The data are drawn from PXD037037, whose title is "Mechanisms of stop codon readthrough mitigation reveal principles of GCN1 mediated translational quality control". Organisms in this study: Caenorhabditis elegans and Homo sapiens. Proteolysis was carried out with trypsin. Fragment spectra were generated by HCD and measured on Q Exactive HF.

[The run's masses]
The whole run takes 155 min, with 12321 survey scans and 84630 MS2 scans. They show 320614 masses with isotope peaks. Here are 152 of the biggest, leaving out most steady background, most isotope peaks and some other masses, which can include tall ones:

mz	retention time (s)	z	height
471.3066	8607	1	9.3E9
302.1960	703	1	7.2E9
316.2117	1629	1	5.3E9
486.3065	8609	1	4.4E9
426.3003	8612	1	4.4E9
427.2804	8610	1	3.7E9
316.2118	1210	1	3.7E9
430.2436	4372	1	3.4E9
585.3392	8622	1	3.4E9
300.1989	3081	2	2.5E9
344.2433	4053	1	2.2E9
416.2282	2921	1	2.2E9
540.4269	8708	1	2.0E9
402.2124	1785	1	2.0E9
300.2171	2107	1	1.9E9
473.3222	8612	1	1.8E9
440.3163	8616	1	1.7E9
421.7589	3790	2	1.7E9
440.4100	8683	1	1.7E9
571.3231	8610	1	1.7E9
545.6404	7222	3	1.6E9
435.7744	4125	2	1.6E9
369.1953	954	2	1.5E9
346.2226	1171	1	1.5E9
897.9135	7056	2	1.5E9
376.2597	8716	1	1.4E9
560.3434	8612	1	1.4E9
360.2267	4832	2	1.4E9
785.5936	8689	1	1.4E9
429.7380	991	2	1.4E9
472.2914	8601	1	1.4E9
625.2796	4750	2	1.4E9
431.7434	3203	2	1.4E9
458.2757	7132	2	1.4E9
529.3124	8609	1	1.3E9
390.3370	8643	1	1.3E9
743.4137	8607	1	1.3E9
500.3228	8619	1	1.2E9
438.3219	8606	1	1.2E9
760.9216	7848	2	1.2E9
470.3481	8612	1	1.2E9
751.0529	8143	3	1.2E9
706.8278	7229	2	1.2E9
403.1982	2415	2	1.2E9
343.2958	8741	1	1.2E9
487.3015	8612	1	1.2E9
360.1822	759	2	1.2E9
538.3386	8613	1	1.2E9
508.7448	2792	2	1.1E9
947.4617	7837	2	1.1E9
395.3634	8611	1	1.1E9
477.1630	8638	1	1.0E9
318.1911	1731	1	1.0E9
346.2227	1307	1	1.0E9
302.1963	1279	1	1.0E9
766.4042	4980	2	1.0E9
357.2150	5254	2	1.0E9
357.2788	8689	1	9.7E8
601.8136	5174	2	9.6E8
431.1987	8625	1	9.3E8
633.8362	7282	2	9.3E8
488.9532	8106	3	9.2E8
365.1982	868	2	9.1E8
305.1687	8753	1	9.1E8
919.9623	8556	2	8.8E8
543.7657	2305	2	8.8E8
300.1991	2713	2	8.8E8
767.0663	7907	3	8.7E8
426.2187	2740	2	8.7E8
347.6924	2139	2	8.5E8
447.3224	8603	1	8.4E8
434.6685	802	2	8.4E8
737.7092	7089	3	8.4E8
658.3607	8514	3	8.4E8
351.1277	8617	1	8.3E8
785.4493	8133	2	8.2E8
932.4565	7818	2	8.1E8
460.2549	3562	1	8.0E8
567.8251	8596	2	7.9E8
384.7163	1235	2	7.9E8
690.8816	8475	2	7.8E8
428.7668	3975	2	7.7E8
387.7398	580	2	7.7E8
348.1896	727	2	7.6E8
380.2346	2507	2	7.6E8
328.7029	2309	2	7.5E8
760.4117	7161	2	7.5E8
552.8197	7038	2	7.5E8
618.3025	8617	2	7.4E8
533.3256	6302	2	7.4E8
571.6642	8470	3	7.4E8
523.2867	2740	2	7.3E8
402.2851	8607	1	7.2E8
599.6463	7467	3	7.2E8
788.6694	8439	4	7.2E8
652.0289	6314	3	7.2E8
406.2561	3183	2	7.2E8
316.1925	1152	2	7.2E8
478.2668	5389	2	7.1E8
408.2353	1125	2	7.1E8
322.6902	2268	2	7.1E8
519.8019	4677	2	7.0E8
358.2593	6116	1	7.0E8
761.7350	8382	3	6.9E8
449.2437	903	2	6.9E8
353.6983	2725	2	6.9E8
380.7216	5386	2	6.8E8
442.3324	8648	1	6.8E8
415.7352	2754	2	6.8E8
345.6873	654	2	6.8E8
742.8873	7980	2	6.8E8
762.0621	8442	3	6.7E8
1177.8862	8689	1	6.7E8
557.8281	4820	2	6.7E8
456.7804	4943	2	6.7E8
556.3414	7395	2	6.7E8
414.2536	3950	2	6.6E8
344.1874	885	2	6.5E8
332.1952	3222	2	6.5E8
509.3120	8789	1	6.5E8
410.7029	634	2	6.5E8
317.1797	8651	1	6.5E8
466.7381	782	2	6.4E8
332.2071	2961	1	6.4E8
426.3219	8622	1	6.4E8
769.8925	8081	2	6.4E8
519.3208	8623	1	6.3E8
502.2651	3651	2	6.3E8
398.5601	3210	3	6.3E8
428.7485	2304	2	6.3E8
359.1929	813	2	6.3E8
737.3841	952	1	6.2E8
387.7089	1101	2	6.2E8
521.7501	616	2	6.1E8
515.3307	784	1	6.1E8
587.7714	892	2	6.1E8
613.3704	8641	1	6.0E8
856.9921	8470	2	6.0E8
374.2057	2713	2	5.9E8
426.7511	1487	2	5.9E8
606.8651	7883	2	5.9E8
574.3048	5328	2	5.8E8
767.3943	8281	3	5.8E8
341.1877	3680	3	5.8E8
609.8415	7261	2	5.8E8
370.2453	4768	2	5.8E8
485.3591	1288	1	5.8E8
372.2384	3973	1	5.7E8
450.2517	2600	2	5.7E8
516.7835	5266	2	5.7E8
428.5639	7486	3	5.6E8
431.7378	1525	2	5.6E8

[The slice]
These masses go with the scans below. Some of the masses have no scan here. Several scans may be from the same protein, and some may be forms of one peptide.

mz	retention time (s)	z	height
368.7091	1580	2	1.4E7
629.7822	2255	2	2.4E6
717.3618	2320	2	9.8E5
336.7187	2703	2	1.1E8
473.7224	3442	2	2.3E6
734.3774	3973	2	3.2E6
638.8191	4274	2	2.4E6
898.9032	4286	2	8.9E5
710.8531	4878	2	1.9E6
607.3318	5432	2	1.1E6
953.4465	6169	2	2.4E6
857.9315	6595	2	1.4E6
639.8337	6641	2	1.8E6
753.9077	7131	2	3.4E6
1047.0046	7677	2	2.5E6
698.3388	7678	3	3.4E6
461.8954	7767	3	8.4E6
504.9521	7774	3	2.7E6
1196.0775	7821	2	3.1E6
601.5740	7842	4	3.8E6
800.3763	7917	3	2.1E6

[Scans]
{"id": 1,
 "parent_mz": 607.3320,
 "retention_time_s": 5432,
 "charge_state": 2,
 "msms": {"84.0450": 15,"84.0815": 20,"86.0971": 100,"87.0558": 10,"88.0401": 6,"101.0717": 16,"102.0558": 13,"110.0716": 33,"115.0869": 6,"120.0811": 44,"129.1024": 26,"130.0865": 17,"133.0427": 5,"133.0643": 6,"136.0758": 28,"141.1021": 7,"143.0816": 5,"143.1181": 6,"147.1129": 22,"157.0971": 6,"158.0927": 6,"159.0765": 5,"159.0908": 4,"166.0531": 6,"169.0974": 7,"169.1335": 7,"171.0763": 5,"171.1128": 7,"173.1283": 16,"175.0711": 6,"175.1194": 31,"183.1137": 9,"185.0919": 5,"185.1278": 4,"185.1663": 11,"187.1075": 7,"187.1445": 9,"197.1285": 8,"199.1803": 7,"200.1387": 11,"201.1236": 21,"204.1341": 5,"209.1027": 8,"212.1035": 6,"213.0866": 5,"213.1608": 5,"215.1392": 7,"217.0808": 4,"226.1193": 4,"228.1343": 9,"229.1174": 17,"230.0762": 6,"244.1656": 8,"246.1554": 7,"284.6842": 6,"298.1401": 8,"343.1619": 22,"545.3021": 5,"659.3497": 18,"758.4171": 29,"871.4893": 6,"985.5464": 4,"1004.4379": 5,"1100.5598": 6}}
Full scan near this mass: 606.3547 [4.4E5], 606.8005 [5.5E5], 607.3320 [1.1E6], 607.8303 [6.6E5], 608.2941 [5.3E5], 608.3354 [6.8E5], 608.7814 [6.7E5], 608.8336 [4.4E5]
Putative peptide: IDNIVNGLEAR
Estimated confidence: 99%
Fragment annotation: 84.0450 (imm(E-H2O)), 86.0971 (imm(L/I)), 87.0558 (imm(N)), 88.0401 (imm(D)), 102.0558 (imm(E)), 158.0927 (y1-NH3), 175.1194 (y1), 201.1236 (a2), 229.1174 (b2), 246.1554 (y2), 343.1619 (b3), 545.3021 (y5), 659.3497 (y6), 758.4171 (y7), 871.4893 (y8), 985.5464 (y9), 1100.5598 (y10)

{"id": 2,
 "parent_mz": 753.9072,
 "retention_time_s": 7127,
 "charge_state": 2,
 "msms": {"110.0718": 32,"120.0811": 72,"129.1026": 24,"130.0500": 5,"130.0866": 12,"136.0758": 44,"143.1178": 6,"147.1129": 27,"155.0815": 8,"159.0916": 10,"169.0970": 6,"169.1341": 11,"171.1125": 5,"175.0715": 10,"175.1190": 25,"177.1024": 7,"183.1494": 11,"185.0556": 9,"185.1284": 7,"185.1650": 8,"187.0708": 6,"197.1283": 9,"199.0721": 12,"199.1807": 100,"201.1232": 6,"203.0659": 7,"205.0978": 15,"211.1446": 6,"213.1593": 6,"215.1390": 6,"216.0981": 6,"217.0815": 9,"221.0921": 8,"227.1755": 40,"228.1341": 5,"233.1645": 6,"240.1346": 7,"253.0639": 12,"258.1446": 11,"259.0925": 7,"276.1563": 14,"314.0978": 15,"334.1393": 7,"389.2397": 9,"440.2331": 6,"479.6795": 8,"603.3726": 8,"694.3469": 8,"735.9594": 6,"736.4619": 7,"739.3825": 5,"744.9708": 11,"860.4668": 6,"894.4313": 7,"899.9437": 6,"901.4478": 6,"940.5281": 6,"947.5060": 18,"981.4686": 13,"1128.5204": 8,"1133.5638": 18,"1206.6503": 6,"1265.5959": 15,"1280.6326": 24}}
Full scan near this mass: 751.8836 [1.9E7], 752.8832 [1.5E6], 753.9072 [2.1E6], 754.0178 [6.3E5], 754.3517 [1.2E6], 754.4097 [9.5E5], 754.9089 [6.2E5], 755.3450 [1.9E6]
Putative peptide: LIFGESEQTLIEK
Estimated confidence: 99%
Fragment annotation: 120.0811 (imm(F)), 129.1026 (y1-H2O), 130.0866 (y1-NH3), 147.1129 (y1), 177.1024 (int FG-CO), 187.0708 (int GE), 197.1283 (int TL-H2O), 199.0721 (int ES-H2O), 199.1807 (a2), 205.0978 (int FG), 215.1390 (int TL), 217.0815 (int ES), 227.1755 (b2), 258.1446 (y2-H2O), 276.1563 (y2), 334.1393 (int FGE), 389.2397 (y3), 603.3726 (y5), 860.4668 (y7), 947.5060 (y8), 1133.5638 (y10), 1280.6326 (y11)

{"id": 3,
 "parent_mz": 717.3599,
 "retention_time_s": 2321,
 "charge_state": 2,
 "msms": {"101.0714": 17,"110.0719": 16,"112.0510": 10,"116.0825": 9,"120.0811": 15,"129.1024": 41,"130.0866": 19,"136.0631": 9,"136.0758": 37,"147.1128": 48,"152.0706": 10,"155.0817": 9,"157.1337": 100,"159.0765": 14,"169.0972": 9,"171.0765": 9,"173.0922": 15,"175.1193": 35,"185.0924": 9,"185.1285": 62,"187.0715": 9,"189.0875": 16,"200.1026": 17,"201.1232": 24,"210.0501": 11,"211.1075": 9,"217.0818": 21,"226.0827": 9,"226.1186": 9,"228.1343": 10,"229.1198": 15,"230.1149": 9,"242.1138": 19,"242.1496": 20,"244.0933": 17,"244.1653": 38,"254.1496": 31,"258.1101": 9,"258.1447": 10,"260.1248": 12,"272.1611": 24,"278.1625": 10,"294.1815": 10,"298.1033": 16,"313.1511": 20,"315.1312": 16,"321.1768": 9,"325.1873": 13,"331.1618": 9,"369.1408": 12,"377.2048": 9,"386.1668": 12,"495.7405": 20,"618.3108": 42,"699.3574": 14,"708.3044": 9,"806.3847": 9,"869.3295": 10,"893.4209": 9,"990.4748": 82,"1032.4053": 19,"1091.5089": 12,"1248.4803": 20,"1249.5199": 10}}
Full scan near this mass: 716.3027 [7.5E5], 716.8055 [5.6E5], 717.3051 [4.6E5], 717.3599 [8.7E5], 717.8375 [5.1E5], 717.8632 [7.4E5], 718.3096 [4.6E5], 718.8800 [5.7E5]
Putative peptide: ALSATPSSTPAESSK
Estimated confidence: 99%
Fragment annotation: 129.1024 (y1-H2O), 130.0866 (y1-NH3), 147.1128 (y1), 155.0817 (int AT-H2O), 157.1337 (a2), 159.0765 (int SA), 169.0972 (int PA), 171.0765 (int ST-H2O), 173.0922 (int AT), 185.0924 (int PS), 185.1285 (b2), 189.0875 (int ST), 201.1232 (int LS), 217.0818 (int ES), 242.1138 (int SAT-H2O), 244.1653 (a3), 254.1496 (b3-H2O), 260.1248 (int SAT), 272.1611 (b3), 321.1768 (y3), 325.1873 (b4-H2O), 495.7405 (y10^2), 618.3108 (y6), 806.3847 (y8), 893.4209 (y9), 990.4748 (y10)

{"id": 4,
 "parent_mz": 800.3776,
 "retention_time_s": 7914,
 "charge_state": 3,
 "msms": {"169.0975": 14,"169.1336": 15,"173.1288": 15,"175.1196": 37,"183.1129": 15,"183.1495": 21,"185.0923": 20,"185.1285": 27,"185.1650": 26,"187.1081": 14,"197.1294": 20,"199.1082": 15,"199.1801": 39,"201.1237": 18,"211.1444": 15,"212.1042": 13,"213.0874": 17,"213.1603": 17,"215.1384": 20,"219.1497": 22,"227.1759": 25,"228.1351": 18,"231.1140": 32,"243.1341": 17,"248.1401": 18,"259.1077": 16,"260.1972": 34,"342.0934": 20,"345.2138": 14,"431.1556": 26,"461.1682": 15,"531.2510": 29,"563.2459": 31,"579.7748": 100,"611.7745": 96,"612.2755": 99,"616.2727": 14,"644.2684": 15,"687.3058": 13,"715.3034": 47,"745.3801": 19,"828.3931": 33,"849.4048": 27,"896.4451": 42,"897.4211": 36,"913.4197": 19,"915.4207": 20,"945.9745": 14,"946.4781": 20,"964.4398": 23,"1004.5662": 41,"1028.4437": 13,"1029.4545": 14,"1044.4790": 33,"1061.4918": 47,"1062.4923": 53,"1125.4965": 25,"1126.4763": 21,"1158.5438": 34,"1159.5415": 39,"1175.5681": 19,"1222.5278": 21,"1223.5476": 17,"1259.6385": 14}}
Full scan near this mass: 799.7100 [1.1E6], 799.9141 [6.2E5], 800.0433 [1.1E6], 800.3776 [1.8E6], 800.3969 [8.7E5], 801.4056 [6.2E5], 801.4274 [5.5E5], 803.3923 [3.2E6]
Putative peptide: FETEHAISFIPPDGEYELM[+15.9949]R as its M+2 isotope
Estimated confidence: 95%
Competing matches: FETEHAISFIPP[+15.9949]DGEYELMR as its M+2 isotope 5%
The peaks do not settle the modification site.
Fragment annotation, assuming the first: 175.1196 (y1), 259.1077 (b2-H2O), 531.2510 (y9-CH4SO^2), 563.2459 (y9^2), 579.7748 (y10-CH4SO^2), 611.7745 (y10^2), 612.2755 (y10^2 iso1), 616.2727 (a5), 644.2684 (b5), 715.3034 (b6), 828.3931 (b7), 897.4211 (b8-H2O), 913.4197 (y7), 915.4207 (b8), 945.9745 (y16^2), 946.4781 (y16^2 iso1), 964.4398 (y8-CH4SO), 1028.4437 (y8), 1029.4545 (y8 iso1), 1044.4790 (b9-H2O), 1061.4918 (y9-CH4SO), 1062.4923 (b9), 1125.4965 (y9), 1158.5438 (y10-CH4SO), 1159.5415 (y10-CH4SO iso1), 1175.5681 (b10), 1222.5278 (y10)

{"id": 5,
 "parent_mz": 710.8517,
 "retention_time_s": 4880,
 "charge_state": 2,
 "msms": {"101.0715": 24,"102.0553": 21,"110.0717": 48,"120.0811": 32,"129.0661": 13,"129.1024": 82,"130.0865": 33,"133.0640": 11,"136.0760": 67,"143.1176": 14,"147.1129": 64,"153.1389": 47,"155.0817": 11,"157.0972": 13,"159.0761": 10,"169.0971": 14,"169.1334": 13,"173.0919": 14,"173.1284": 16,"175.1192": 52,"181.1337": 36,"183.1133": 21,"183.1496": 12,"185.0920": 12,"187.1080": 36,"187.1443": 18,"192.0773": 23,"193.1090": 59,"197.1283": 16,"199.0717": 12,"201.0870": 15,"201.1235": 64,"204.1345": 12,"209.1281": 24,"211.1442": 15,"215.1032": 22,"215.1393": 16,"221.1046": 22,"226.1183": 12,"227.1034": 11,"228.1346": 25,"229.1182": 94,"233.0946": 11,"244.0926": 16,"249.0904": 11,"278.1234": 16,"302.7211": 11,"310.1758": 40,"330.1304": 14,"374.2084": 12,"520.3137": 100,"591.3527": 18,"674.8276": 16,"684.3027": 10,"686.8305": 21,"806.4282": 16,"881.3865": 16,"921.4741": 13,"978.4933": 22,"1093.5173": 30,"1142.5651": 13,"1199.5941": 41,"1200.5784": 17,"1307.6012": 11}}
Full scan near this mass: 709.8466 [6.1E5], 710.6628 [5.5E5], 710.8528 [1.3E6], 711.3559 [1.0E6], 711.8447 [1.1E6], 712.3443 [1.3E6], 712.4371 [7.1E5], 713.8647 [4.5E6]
Putative peptide: IDVN[+0.9840]GDNTAPLYK
Estimated confidence: 99%
Fragment annotation: 129.1024 (y1-H2O), 130.0865 (y1-NH3), 136.0760 (imm(Y)), 147.1129 (y1), 201.1235 (a2), 229.1182 (b2), 310.1758 (y2), 330.1304 (int DVN[+0.9840]), 374.2084 (int PLY), 520.3137 (y4), 591.3527 (y5), 806.4282 (y7), 921.4741 (y8), 978.4933 (y9), 1093.5173 (y10), 1307.6012 (y12)

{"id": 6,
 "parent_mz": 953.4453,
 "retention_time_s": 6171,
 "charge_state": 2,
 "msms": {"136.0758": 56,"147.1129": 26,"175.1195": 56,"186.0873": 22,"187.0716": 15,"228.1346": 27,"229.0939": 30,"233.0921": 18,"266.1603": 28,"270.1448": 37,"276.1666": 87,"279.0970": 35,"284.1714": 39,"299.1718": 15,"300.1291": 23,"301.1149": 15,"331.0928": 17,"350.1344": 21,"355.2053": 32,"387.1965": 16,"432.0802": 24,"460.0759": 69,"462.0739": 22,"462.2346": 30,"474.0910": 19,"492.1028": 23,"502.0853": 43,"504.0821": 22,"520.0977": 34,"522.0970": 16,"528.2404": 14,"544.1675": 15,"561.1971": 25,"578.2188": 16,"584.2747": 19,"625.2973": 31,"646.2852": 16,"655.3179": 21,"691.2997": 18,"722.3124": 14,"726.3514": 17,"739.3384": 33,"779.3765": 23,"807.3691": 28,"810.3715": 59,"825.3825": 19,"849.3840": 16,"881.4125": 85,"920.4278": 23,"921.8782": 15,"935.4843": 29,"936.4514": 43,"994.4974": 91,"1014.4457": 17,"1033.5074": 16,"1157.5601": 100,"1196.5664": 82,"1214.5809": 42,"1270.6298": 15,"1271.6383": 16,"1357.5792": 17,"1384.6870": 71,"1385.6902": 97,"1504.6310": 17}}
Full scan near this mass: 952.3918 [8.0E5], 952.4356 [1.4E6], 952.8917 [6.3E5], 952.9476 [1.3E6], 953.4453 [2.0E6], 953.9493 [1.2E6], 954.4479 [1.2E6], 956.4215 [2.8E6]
Putative peptide: ISSIFDEVSEAHDDAAAK as its M+1 isotope
Estimated confidence: 50%
Fragment annotation: 147.1129 (y1), 270.1448 (b3-H2O), 1014.4457 (y10), 1357.5792 (y13), 1504.6310 (y14)

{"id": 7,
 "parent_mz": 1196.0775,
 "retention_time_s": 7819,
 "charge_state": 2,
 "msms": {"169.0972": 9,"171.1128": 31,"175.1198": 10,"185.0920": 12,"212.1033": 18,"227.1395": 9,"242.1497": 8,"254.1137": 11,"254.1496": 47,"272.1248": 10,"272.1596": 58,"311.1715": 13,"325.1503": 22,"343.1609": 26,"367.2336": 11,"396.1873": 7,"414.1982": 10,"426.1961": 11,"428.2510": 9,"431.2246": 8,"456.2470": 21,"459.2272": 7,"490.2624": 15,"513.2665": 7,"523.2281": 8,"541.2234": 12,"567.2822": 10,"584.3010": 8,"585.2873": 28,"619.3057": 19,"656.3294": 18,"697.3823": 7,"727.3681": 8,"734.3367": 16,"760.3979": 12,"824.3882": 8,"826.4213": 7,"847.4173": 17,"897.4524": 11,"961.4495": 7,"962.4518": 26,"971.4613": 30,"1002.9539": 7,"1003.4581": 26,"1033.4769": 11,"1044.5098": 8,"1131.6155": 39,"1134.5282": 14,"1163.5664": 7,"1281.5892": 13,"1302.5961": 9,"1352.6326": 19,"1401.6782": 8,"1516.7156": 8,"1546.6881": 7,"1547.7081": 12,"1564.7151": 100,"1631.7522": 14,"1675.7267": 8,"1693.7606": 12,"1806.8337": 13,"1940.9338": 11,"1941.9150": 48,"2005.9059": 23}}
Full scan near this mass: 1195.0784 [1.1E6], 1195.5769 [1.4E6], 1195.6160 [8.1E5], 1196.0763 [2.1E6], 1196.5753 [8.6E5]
Putative peptide: no reliable match

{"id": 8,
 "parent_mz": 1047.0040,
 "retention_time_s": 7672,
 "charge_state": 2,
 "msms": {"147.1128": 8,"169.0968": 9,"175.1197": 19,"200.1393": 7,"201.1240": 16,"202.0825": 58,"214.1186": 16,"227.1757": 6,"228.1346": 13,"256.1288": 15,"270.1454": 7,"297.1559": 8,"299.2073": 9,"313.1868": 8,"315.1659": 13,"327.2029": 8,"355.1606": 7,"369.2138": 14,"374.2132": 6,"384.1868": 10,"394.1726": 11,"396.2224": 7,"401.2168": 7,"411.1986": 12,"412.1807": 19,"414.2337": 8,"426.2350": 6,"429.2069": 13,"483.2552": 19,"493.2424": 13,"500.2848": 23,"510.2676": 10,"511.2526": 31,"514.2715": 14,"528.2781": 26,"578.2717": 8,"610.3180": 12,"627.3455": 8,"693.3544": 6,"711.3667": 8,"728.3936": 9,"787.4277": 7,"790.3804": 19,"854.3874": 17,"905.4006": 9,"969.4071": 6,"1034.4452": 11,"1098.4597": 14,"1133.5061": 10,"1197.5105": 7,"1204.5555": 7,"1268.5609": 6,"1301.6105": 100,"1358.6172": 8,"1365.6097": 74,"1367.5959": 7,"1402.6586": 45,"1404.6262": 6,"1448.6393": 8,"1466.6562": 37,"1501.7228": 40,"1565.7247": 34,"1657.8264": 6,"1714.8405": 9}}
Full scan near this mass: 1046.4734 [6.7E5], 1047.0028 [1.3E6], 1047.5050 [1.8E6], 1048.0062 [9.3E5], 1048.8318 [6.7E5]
Putative peptide: SNIGGVVTPAVEDFEGM[+15.9949]AQR
Estimated confidence: 98%
Fragment annotation: 169.0968 (int PA), 175.1197 (y1), 200.1393 (int NI-CO), 201.1240 (int VT), 202.0825 (b2), 214.1186 (int GGV), 228.1346 (int NI), 270.1454 (int TPA), 297.1559 (b3-H2O), 313.1868 (int GGVV), 315.1659 (b3), 327.2029 (int IGGV), 355.1606 (b4-NH3), 369.2138 (int VTPA), 374.2132 (y3), 401.2168 (a5), 411.1986 (b5-H2O), 412.1807 (b5-NH3), 429.2069 (b5), 500.2848 (a6), 510.2676 (b6-H2O), 511.2526 (b6-NH3), 514.2715 (y5-CH4SO), 528.2781 (b6), 578.2717 (y5), 610.3180 (b7-NH3), 627.3455 (b7), 711.3667 (b8-NH3), 728.3936 (b8), 790.3804 (y7-CH4SO), 854.3874 (y7), 969.4071 (y8), 1098.4597 (y9), 1197.5105 (y10), 1204.5555 (y11-CH4SO), 1268.5609 (y11), 1301.6105 (y12-CH4SO), 1365.6097 (y12), 1402.6586 (y13-CH4SO), 1448.6393 (y13-H2O), 1466.6562 (y13), 1501.7228 (y14-CH4SO), 1565.7247 (y14), 1657.8264 (y16-CH4SO), 1714.8405 (y17-CH4SO)

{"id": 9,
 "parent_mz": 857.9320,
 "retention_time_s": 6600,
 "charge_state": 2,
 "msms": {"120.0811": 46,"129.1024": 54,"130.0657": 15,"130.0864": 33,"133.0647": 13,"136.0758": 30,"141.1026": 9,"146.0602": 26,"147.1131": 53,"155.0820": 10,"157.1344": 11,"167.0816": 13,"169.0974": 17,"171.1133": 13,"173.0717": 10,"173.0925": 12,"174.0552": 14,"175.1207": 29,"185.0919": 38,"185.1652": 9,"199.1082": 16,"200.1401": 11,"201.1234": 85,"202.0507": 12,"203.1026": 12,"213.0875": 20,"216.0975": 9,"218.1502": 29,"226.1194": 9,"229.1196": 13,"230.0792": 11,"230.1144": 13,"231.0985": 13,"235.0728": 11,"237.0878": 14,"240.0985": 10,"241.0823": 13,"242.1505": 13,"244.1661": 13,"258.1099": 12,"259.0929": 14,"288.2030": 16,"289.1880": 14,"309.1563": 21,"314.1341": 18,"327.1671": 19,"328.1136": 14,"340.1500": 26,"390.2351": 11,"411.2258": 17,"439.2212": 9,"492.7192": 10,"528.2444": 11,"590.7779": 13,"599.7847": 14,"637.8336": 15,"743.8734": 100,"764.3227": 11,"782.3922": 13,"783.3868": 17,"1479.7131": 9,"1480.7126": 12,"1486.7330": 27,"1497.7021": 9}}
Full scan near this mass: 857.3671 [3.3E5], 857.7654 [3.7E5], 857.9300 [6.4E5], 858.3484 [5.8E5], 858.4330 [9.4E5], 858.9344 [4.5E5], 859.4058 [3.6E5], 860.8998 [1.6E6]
Putative peptide: DIPDDEIEREITAAK
Estimated confidence: 90%
Fragment annotation: 129.1024 (y1-H2O), 130.0864 (y1-NH3), 147.1131 (y1), 200.1401 (y2-H2O), 201.1234 (a2), 218.1502 (y2), 229.1196 (b2), 289.1880 (y3), 328.1136 (int PDD), 390.2351 (y4), 637.8336 (y11^2), 743.8734 (y13^2), 1486.7330 (y13), 1497.7021 (b13)

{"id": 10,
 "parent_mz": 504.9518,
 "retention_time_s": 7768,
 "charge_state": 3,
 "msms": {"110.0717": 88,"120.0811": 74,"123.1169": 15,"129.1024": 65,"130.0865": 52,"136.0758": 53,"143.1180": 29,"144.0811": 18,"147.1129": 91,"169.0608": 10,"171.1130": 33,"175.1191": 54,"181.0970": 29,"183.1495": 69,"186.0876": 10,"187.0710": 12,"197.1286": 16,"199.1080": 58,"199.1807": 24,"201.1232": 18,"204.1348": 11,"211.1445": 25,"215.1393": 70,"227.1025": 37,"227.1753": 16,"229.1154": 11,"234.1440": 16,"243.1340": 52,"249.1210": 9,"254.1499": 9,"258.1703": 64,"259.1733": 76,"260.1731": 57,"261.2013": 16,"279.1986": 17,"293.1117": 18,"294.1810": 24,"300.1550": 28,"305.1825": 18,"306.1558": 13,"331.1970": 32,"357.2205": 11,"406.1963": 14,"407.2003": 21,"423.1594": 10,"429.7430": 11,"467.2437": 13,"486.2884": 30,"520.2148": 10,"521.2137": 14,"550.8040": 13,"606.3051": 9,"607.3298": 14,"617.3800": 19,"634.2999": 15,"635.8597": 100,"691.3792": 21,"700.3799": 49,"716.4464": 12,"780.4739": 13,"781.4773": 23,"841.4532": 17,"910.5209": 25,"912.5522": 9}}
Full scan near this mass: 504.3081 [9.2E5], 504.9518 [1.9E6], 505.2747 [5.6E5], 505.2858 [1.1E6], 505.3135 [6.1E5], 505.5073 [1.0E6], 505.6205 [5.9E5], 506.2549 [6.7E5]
Putative peptide: IEGLELGEDILRR
Estimated confidence: 99%
Fragment annotation: 175.1191 (y1), 215.1393 (a2), 243.1340 (b2), 279.1986 (y4^2), 300.1550 (b3), 429.7430 (y7^2), 486.2884 (y8^2), 550.8040 (y9^2), 635.8597 (y11^2), 691.3792 (y12-H2O^2), 700.3799 (y12^2), 841.4532 (y7-NH3)

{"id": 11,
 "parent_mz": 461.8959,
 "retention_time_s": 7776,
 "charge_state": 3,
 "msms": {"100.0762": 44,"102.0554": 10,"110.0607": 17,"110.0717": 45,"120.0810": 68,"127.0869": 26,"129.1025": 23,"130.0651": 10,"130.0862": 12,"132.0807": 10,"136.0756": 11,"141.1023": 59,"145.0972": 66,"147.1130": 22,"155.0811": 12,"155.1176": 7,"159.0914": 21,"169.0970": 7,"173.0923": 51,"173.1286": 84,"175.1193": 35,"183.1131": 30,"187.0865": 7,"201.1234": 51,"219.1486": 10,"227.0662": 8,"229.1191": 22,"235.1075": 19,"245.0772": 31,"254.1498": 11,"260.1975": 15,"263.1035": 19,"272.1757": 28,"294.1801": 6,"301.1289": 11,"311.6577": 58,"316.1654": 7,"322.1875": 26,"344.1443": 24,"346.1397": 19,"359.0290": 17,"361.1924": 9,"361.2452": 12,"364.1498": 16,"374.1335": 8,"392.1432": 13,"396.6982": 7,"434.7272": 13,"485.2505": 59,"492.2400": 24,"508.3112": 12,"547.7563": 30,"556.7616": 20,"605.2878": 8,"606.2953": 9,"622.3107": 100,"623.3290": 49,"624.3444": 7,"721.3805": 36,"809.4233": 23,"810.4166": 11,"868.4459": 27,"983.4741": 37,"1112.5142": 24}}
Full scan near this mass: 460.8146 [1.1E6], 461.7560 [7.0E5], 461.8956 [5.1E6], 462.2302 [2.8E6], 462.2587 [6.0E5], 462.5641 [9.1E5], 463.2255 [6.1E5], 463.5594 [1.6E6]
Putative peptide: ATVEDFVHYFR
Estimated confidence: 99%
Fragment annotation: 102.0554 (imm(E)), 110.0717 (imm(H)), 120.0810 (imm(F)), 136.0756 (imm(Y)), 145.0972 (a2), 155.0811 (b2-H2O), 173.0923 (b2), 173.1286 (int TV-CO), 175.1193 (y1), 183.1131 (int TV-H2O), 201.1234 (int TV), 227.0662 (int ED-H2O), 229.1191 (int VE), 235.1075 (int DF-CO), 245.0772 (int ED), 254.1498 (b3-H2O), 263.1035 (int DF), 301.1289 (int HY), 311.6577 (y4^2), 322.1875 (y2), 344.1443 (int VED), 361.1924 (y5^2), 374.1335 (int EDF-H2O), 392.1432 (int EDF), 434.7272 (y6^2), 485.2505 (y3), 492.2400 (y7^2), 547.7563 (y8-H2O^2), 556.7616 (y8^2), 605.2878 (b10^2), 606.2953 (y9^2), 622.3107 (y4), 721.3805 (y5), 868.4459 (y6), 983.4741 (y7), 1112.5142 (y8)

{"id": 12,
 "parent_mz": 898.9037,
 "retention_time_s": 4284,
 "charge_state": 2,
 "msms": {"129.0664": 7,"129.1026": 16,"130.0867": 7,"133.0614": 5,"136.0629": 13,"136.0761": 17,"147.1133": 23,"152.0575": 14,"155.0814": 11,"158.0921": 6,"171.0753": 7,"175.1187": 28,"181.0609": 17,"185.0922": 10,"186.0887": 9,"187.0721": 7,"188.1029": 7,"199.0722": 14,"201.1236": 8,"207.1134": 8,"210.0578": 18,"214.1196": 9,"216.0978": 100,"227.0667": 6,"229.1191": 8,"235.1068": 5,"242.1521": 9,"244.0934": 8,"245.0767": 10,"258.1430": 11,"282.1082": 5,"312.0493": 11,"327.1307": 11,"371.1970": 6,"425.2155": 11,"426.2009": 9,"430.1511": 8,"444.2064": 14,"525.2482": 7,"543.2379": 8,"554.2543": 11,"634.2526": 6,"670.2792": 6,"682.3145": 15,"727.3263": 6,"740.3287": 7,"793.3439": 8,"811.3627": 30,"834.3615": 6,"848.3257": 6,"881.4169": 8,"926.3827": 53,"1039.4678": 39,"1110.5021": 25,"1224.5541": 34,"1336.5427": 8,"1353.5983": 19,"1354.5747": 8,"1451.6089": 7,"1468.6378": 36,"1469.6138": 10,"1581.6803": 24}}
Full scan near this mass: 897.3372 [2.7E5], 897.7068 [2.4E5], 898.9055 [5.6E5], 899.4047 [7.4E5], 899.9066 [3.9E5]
Putative peptide: SQLDENAIDEQESYR
Estimated confidence: 99%
Fragment annotation: 136.0761 (imm(Y)), 158.0921 (y1-NH3), 175.1187 (y1), 186.0887 (int NA), 188.1029 (a2), 199.0722 (b2-NH3), 201.1236 (int LD-CO), 216.0978 (b2), 227.0667 (int DE-H2O), 229.1191 (int LD), 244.0934 (int EN), 245.0767 (int DE), 425.2155 (y3), 426.2009 (b4-H2O), 444.2064 (b4), 554.2543 (y4), 670.2792 (b6-NH3), 682.3145 (y5), 740.3287 (b7-H2O), 793.3439 (y6-H2O), 811.3627 (y6), 926.3827 (y7), 1039.4678 (y8), 1110.5021 (y9), 1224.5541 (y10), 1336.5427 (y11-NH3), 1353.5983 (y11), 1354.5747 (b12-H2O), 1451.6089 (y12-NH3), 1468.6378 (y12), 1581.6803 (y13)

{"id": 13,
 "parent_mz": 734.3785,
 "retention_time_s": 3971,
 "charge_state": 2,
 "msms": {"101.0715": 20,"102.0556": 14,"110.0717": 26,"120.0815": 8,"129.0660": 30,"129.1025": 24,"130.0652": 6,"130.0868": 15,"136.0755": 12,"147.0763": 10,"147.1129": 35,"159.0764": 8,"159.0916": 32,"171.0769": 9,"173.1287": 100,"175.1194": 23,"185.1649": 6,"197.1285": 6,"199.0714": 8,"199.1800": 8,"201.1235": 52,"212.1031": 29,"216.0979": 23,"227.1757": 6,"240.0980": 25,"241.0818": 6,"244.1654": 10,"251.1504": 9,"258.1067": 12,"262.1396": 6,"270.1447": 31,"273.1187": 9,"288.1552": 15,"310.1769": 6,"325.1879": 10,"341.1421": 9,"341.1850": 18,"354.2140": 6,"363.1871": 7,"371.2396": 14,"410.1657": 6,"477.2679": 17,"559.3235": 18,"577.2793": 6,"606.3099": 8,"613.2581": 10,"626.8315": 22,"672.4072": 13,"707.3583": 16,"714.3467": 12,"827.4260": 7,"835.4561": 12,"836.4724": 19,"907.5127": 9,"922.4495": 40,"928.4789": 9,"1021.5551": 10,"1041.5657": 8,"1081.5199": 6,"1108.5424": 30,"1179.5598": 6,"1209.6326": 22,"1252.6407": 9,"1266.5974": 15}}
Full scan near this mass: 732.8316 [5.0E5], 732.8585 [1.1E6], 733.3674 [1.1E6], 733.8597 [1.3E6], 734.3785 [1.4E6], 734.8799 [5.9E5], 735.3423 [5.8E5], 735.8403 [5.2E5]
Putative peptide: TNPNLTLHDVTDK
Estimated confidence: 99%
Fragment annotation: 110.0717 (imm(H)), 129.1025 (y1-H2O), 130.0868 (y1-NH3), 147.1129 (y1), 199.0714 (b2-NH3), 216.0979 (b2), 262.1396 (y2), 363.1871 (y3), 410.1657 (b4-NH3), 577.2793 (y5), 626.8315 (y11^2), 714.3467 (y6), 827.4260 (y7), 928.4789 (y8), 1041.5657 (y9), 1252.6407 (y11)

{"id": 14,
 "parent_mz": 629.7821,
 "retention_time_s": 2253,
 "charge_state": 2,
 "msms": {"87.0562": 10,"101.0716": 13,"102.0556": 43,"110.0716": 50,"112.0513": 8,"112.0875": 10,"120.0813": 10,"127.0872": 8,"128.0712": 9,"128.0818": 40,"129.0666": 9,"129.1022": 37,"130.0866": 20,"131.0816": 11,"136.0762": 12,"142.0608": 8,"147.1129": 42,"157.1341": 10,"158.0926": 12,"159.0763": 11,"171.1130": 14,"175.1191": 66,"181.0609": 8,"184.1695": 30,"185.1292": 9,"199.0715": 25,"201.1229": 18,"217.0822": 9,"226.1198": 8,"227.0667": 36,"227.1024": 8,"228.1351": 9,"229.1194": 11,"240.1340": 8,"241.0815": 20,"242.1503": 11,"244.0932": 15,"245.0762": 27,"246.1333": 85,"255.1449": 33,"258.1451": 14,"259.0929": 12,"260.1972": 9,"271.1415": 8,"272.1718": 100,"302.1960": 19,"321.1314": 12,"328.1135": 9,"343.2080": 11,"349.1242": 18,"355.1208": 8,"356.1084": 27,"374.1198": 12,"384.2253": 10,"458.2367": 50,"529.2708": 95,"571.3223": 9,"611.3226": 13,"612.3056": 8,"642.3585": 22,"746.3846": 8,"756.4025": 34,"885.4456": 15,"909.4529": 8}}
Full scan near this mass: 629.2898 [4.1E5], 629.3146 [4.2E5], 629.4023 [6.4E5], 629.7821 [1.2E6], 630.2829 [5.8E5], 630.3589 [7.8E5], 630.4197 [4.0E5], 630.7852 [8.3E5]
Putative peptide: EDEENIAGEPR
Estimated confidence: 99%
Fragment annotation: 87.0562 (imm(N)), 101.0716 (int AG-CO), 102.0556 (a1), 112.0875 (imm(R-NH3)), 129.0666 (int AG), 157.1341 (int IA-CO), 158.0926 (y1-NH3), 175.1191 (y1), 185.1292 (int IA), 217.0822 (a2), 227.0667 (b2-H2O), 227.1024 (int EP), 228.1351 (int NI), 241.0815 (int EE-H2O), 242.1503 (int IAG), 244.0932 (int EN), 245.0762 (b2), 255.1449 (y2-NH3), 259.0929 (int EE), 272.1718 (y2), 356.1084 (b3-H2O), 374.1198 (b3), 458.2367 (y4), 529.2708 (y5), 642.3585 (y6), 756.4025 (y7), 885.4456 (y8)

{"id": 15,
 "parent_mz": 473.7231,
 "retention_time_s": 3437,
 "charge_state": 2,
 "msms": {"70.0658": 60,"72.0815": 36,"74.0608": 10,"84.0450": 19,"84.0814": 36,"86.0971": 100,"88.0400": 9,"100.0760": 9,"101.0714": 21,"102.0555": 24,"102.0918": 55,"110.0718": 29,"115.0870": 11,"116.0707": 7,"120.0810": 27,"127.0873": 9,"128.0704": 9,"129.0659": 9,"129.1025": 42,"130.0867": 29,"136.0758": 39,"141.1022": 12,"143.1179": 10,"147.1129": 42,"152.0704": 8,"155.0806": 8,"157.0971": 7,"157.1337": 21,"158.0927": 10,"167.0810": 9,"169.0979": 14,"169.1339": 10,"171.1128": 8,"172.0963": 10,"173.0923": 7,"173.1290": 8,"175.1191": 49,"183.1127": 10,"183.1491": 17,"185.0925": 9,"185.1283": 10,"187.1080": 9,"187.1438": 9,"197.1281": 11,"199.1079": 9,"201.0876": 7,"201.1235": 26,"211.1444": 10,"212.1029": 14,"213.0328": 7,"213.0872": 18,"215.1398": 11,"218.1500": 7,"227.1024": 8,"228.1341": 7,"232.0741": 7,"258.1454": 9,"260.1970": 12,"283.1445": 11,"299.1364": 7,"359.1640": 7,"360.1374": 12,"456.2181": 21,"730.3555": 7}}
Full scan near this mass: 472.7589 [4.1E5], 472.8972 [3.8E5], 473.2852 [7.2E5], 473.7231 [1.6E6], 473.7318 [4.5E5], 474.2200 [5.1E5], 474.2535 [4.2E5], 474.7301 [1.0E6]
Putative peptide: no reliable match

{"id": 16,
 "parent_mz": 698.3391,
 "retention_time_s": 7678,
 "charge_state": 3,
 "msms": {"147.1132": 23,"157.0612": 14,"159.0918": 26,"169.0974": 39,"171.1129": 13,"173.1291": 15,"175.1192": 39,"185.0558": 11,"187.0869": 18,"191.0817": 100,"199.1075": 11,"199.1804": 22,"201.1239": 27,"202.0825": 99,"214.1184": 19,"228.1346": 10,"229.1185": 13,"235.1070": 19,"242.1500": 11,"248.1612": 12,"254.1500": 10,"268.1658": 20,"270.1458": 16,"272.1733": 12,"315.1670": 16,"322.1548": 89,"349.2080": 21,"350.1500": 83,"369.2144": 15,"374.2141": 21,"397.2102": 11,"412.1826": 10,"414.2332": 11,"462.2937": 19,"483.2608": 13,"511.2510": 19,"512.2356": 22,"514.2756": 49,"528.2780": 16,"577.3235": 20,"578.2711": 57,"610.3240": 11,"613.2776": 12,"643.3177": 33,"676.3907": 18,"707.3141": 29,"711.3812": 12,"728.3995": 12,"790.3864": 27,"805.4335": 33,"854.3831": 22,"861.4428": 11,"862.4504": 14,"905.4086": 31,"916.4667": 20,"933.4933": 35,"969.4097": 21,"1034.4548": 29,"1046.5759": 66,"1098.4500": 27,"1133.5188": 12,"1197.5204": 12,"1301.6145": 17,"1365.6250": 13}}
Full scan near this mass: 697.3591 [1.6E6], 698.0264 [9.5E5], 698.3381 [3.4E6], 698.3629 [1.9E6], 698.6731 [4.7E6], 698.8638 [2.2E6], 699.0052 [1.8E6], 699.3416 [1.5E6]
The same neutral mass as scan 8, at another charge and at about the same time. The peaks in common include that scan's b8, y1, y3, y5, y7, y8, y9 and y10.
Putative peptide: SNIGGVVTPAVEDFEGM[+15.9949]AQR
Estimated confidence: 99%
Fragment annotation: 175.1192 (y1), 185.0558 (b2-NH3), 202.0825 (b2), 214.1184 (int GGV), 228.1346 (int IGG), 268.1658 (int PAV), 270.1458 (int TPA), 315.1670 (b3), 369.2144 (int VTPA), 374.2141 (y3), 397.2102 (int PAVE), 412.1826 (b5-NH3), 511.2510 (b6-NH3), 512.2356 (int PAVED), 514.2756 (y5-CH4SO), 528.2780 (b6), 578.2711 (y5), 610.3240 (b7-NH3), 643.3177 (y6-CH4SO), 707.3141 (y6), 728.3995 (b8), 790.3864 (y7-CH4SO), 854.3831 (y7), 905.4086 (y8-CH4SO), 969.4097 (y8), 1034.4548 (y9-CH4SO), 1098.4500 (y9), 1133.5188 (y10-CH4SO), 1197.5204 (y10), 1301.6145 (y12-CH4SO)

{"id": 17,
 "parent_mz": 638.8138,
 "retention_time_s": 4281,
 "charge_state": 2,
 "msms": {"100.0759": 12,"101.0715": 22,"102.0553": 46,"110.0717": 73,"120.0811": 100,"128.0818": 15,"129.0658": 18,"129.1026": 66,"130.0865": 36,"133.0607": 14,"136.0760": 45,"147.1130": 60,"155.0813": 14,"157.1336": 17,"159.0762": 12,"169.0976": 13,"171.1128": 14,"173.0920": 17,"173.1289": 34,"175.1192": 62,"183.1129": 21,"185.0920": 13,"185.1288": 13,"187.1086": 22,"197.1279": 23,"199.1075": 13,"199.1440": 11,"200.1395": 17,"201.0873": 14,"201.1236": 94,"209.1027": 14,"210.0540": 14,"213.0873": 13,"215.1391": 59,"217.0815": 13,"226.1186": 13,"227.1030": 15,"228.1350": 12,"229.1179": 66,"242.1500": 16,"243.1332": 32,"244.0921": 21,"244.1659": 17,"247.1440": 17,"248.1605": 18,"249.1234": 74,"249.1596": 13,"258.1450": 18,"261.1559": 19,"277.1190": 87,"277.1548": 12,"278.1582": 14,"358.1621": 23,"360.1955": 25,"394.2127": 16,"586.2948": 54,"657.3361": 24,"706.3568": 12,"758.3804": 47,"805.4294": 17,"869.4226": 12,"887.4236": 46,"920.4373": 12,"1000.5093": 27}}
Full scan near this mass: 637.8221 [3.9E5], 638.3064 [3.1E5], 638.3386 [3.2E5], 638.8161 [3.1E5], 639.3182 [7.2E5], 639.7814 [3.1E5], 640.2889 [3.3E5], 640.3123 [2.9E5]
Putative peptide: FEIETAPENAR
Estimated confidence: 99%
Fragment annotation: 102.0553 (imm(E)), 120.0811 (imm(F)), 175.1192 (y1), 249.1234 (a2), 277.1190 (b2), 360.1955 (y3), 586.2948 (y5), 657.3361 (y6), 758.3804 (y7), 887.4236 (y8), 1000.5093 (y9)

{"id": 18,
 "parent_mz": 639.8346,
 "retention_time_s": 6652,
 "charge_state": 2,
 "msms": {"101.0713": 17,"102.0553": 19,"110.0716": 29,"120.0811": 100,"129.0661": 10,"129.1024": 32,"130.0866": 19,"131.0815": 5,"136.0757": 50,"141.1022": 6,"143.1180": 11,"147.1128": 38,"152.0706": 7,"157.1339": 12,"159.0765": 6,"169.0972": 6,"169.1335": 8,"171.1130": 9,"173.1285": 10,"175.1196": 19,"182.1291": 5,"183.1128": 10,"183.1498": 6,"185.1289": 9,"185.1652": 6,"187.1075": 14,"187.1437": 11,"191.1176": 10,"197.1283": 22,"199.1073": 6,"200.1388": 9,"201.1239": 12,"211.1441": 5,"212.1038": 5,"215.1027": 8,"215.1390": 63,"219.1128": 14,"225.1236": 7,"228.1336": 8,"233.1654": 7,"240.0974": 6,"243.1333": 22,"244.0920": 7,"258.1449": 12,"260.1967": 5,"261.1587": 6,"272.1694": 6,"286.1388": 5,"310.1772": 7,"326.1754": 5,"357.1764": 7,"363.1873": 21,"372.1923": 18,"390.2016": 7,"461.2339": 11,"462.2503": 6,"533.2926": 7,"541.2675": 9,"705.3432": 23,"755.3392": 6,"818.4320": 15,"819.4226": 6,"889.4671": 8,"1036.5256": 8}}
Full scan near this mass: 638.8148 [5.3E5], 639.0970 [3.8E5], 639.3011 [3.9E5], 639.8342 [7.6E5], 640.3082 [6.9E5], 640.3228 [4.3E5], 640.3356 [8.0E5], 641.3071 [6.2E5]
Putative peptide: EIFALGDAVSEK
Estimated confidence: 99%
Fragment annotation: 102.0553 (a1), 120.0811 (imm(F)), 129.1024 (y1-H2O), 130.0866 (y1-NH3), 143.1180 (int LG-CO), 147.1128 (y1), 157.1339 (int AL-CO), 169.0972 (int VS-H2O), 171.1130 (int LG), 185.1289 (int AL), 187.1075 (int VS), 191.1176 (int FA-CO), 215.1390 (a2), 219.1128 (int FA), 225.1236 (b2-H2O), 233.1654 (int IF-CO), 243.1333 (b2), 244.0920 (int GDA), 258.1449 (y2-H2O), 261.1587 (int IF), 286.1388 (int LGD), 357.1764 (int ALGD), 363.1873 (y3), 372.1923 (b3-H2O), 390.2016 (b3), 461.2339 (b4), 462.2503 (y4), 533.2926 (y5), 705.3432 (y7), 818.4320 (y8), 889.4671 (y9), 1036.5256 (y10)

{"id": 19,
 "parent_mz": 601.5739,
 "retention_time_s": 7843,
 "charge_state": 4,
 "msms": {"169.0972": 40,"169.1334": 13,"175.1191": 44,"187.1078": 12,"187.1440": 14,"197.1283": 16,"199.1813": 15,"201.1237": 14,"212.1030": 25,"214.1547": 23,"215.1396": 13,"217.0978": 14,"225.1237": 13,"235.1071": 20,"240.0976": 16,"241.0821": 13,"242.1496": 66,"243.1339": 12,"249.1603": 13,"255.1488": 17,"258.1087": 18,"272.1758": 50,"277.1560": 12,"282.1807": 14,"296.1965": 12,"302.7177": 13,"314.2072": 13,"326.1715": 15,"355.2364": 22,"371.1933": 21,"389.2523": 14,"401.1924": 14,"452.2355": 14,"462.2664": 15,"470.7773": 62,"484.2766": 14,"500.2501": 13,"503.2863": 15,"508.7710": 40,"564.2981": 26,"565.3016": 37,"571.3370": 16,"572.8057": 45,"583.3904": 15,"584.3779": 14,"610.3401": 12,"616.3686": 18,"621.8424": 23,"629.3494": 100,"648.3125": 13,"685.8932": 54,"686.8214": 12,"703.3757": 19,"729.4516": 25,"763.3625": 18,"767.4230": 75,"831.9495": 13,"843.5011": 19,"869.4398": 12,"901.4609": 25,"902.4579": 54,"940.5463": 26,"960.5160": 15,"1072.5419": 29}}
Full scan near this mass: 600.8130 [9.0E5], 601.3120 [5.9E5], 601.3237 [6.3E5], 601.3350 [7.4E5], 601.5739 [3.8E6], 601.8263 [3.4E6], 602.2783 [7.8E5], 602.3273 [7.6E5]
Putative peptide: IQLEQEQYLLQLAEDERRK as its M+1 isotope
Estimated confidence: 98%
Fragment annotation: 214.1547 (a2), 225.1237 (b2-NH3), 242.1496 (b2), 355.2364 (b3), 371.1933 (int QLE), 452.2355 (y7^2), 484.2766 (b4), 508.7710 (y8^2), 564.2981 (y9-NH3^2), 571.3370 (y4-NH3), 572.8057 (y9^2), 629.3494 (y10^2), 685.8932 (y11^2), 703.3757 (y5), 767.4230 (y12^2), 869.4398 (b7), 1072.5419 (y17-NH3^2)

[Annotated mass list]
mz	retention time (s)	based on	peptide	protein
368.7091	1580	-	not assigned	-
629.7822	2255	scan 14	EDEENIAGEPR	dpy-26
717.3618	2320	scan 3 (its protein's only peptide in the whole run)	ALSATPSSTPAESSK	gldi-3 (rests on one peptide)
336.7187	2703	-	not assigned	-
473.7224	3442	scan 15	not assigned	-
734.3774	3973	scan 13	TNPNLTLHDVTDK	strl-1
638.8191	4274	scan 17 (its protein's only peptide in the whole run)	FEIETAPENAR	dpy-27 (rests on one peptide)
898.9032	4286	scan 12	SQLDENAIDEQESYR	dpy-26
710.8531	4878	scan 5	IDVN[+0.9840]GDNTAPLYK	gpx-2
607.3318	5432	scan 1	IDNIVNGLEAR	C33D9.13
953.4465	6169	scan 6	ISSIFDEVSEAHDDAAAK as its M+1 isotope (uncertain)	icp-1, if the peptide is right
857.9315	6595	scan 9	DIPDDEIEREITAAK	dpy-26
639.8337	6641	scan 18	EIFALGDAVSEK	C33D9.13
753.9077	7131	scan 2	LIFGESEQTLIEK	C33D9.13
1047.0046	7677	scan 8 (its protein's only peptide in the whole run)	SNIGGVVTPAVEDFEGM[+15.9949]AQR	vps-24 (rests on one peptide)
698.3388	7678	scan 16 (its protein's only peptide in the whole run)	SNIGGVVTPAVEDFEGM[+15.9949]AQR	vps-24 (rests on one peptide)
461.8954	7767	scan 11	ATVEDFVHYFR	dpy-26
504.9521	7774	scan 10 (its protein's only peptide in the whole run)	IEGLELGEDILRR	clik-2 (rests on one peptide)
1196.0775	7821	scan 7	not assigned	-
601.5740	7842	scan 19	IQLEQEQYLLQLAEDERRK as its M+1 isotope	icp-1
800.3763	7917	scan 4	FETEHAISFIPPDGEYELM[+15.9949]R as its M+2 isotope (site uncertain)	dpy-23

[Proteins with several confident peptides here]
- Scans 1, 2 and 18: 3 peptides of Uncharacterized protein (C33D9.13, C6KRJ1). These scans cover residues 111-122, 178-190 and 291-301 of its 388 residues.
- Scans 9, 11, 12 and 14: 4 peptides of Condensin complex subunit dpy-26 (dpy-26, G5EGE9). These scans cover residues 188-198, 554-568 and 785-810 of its 1263 residues.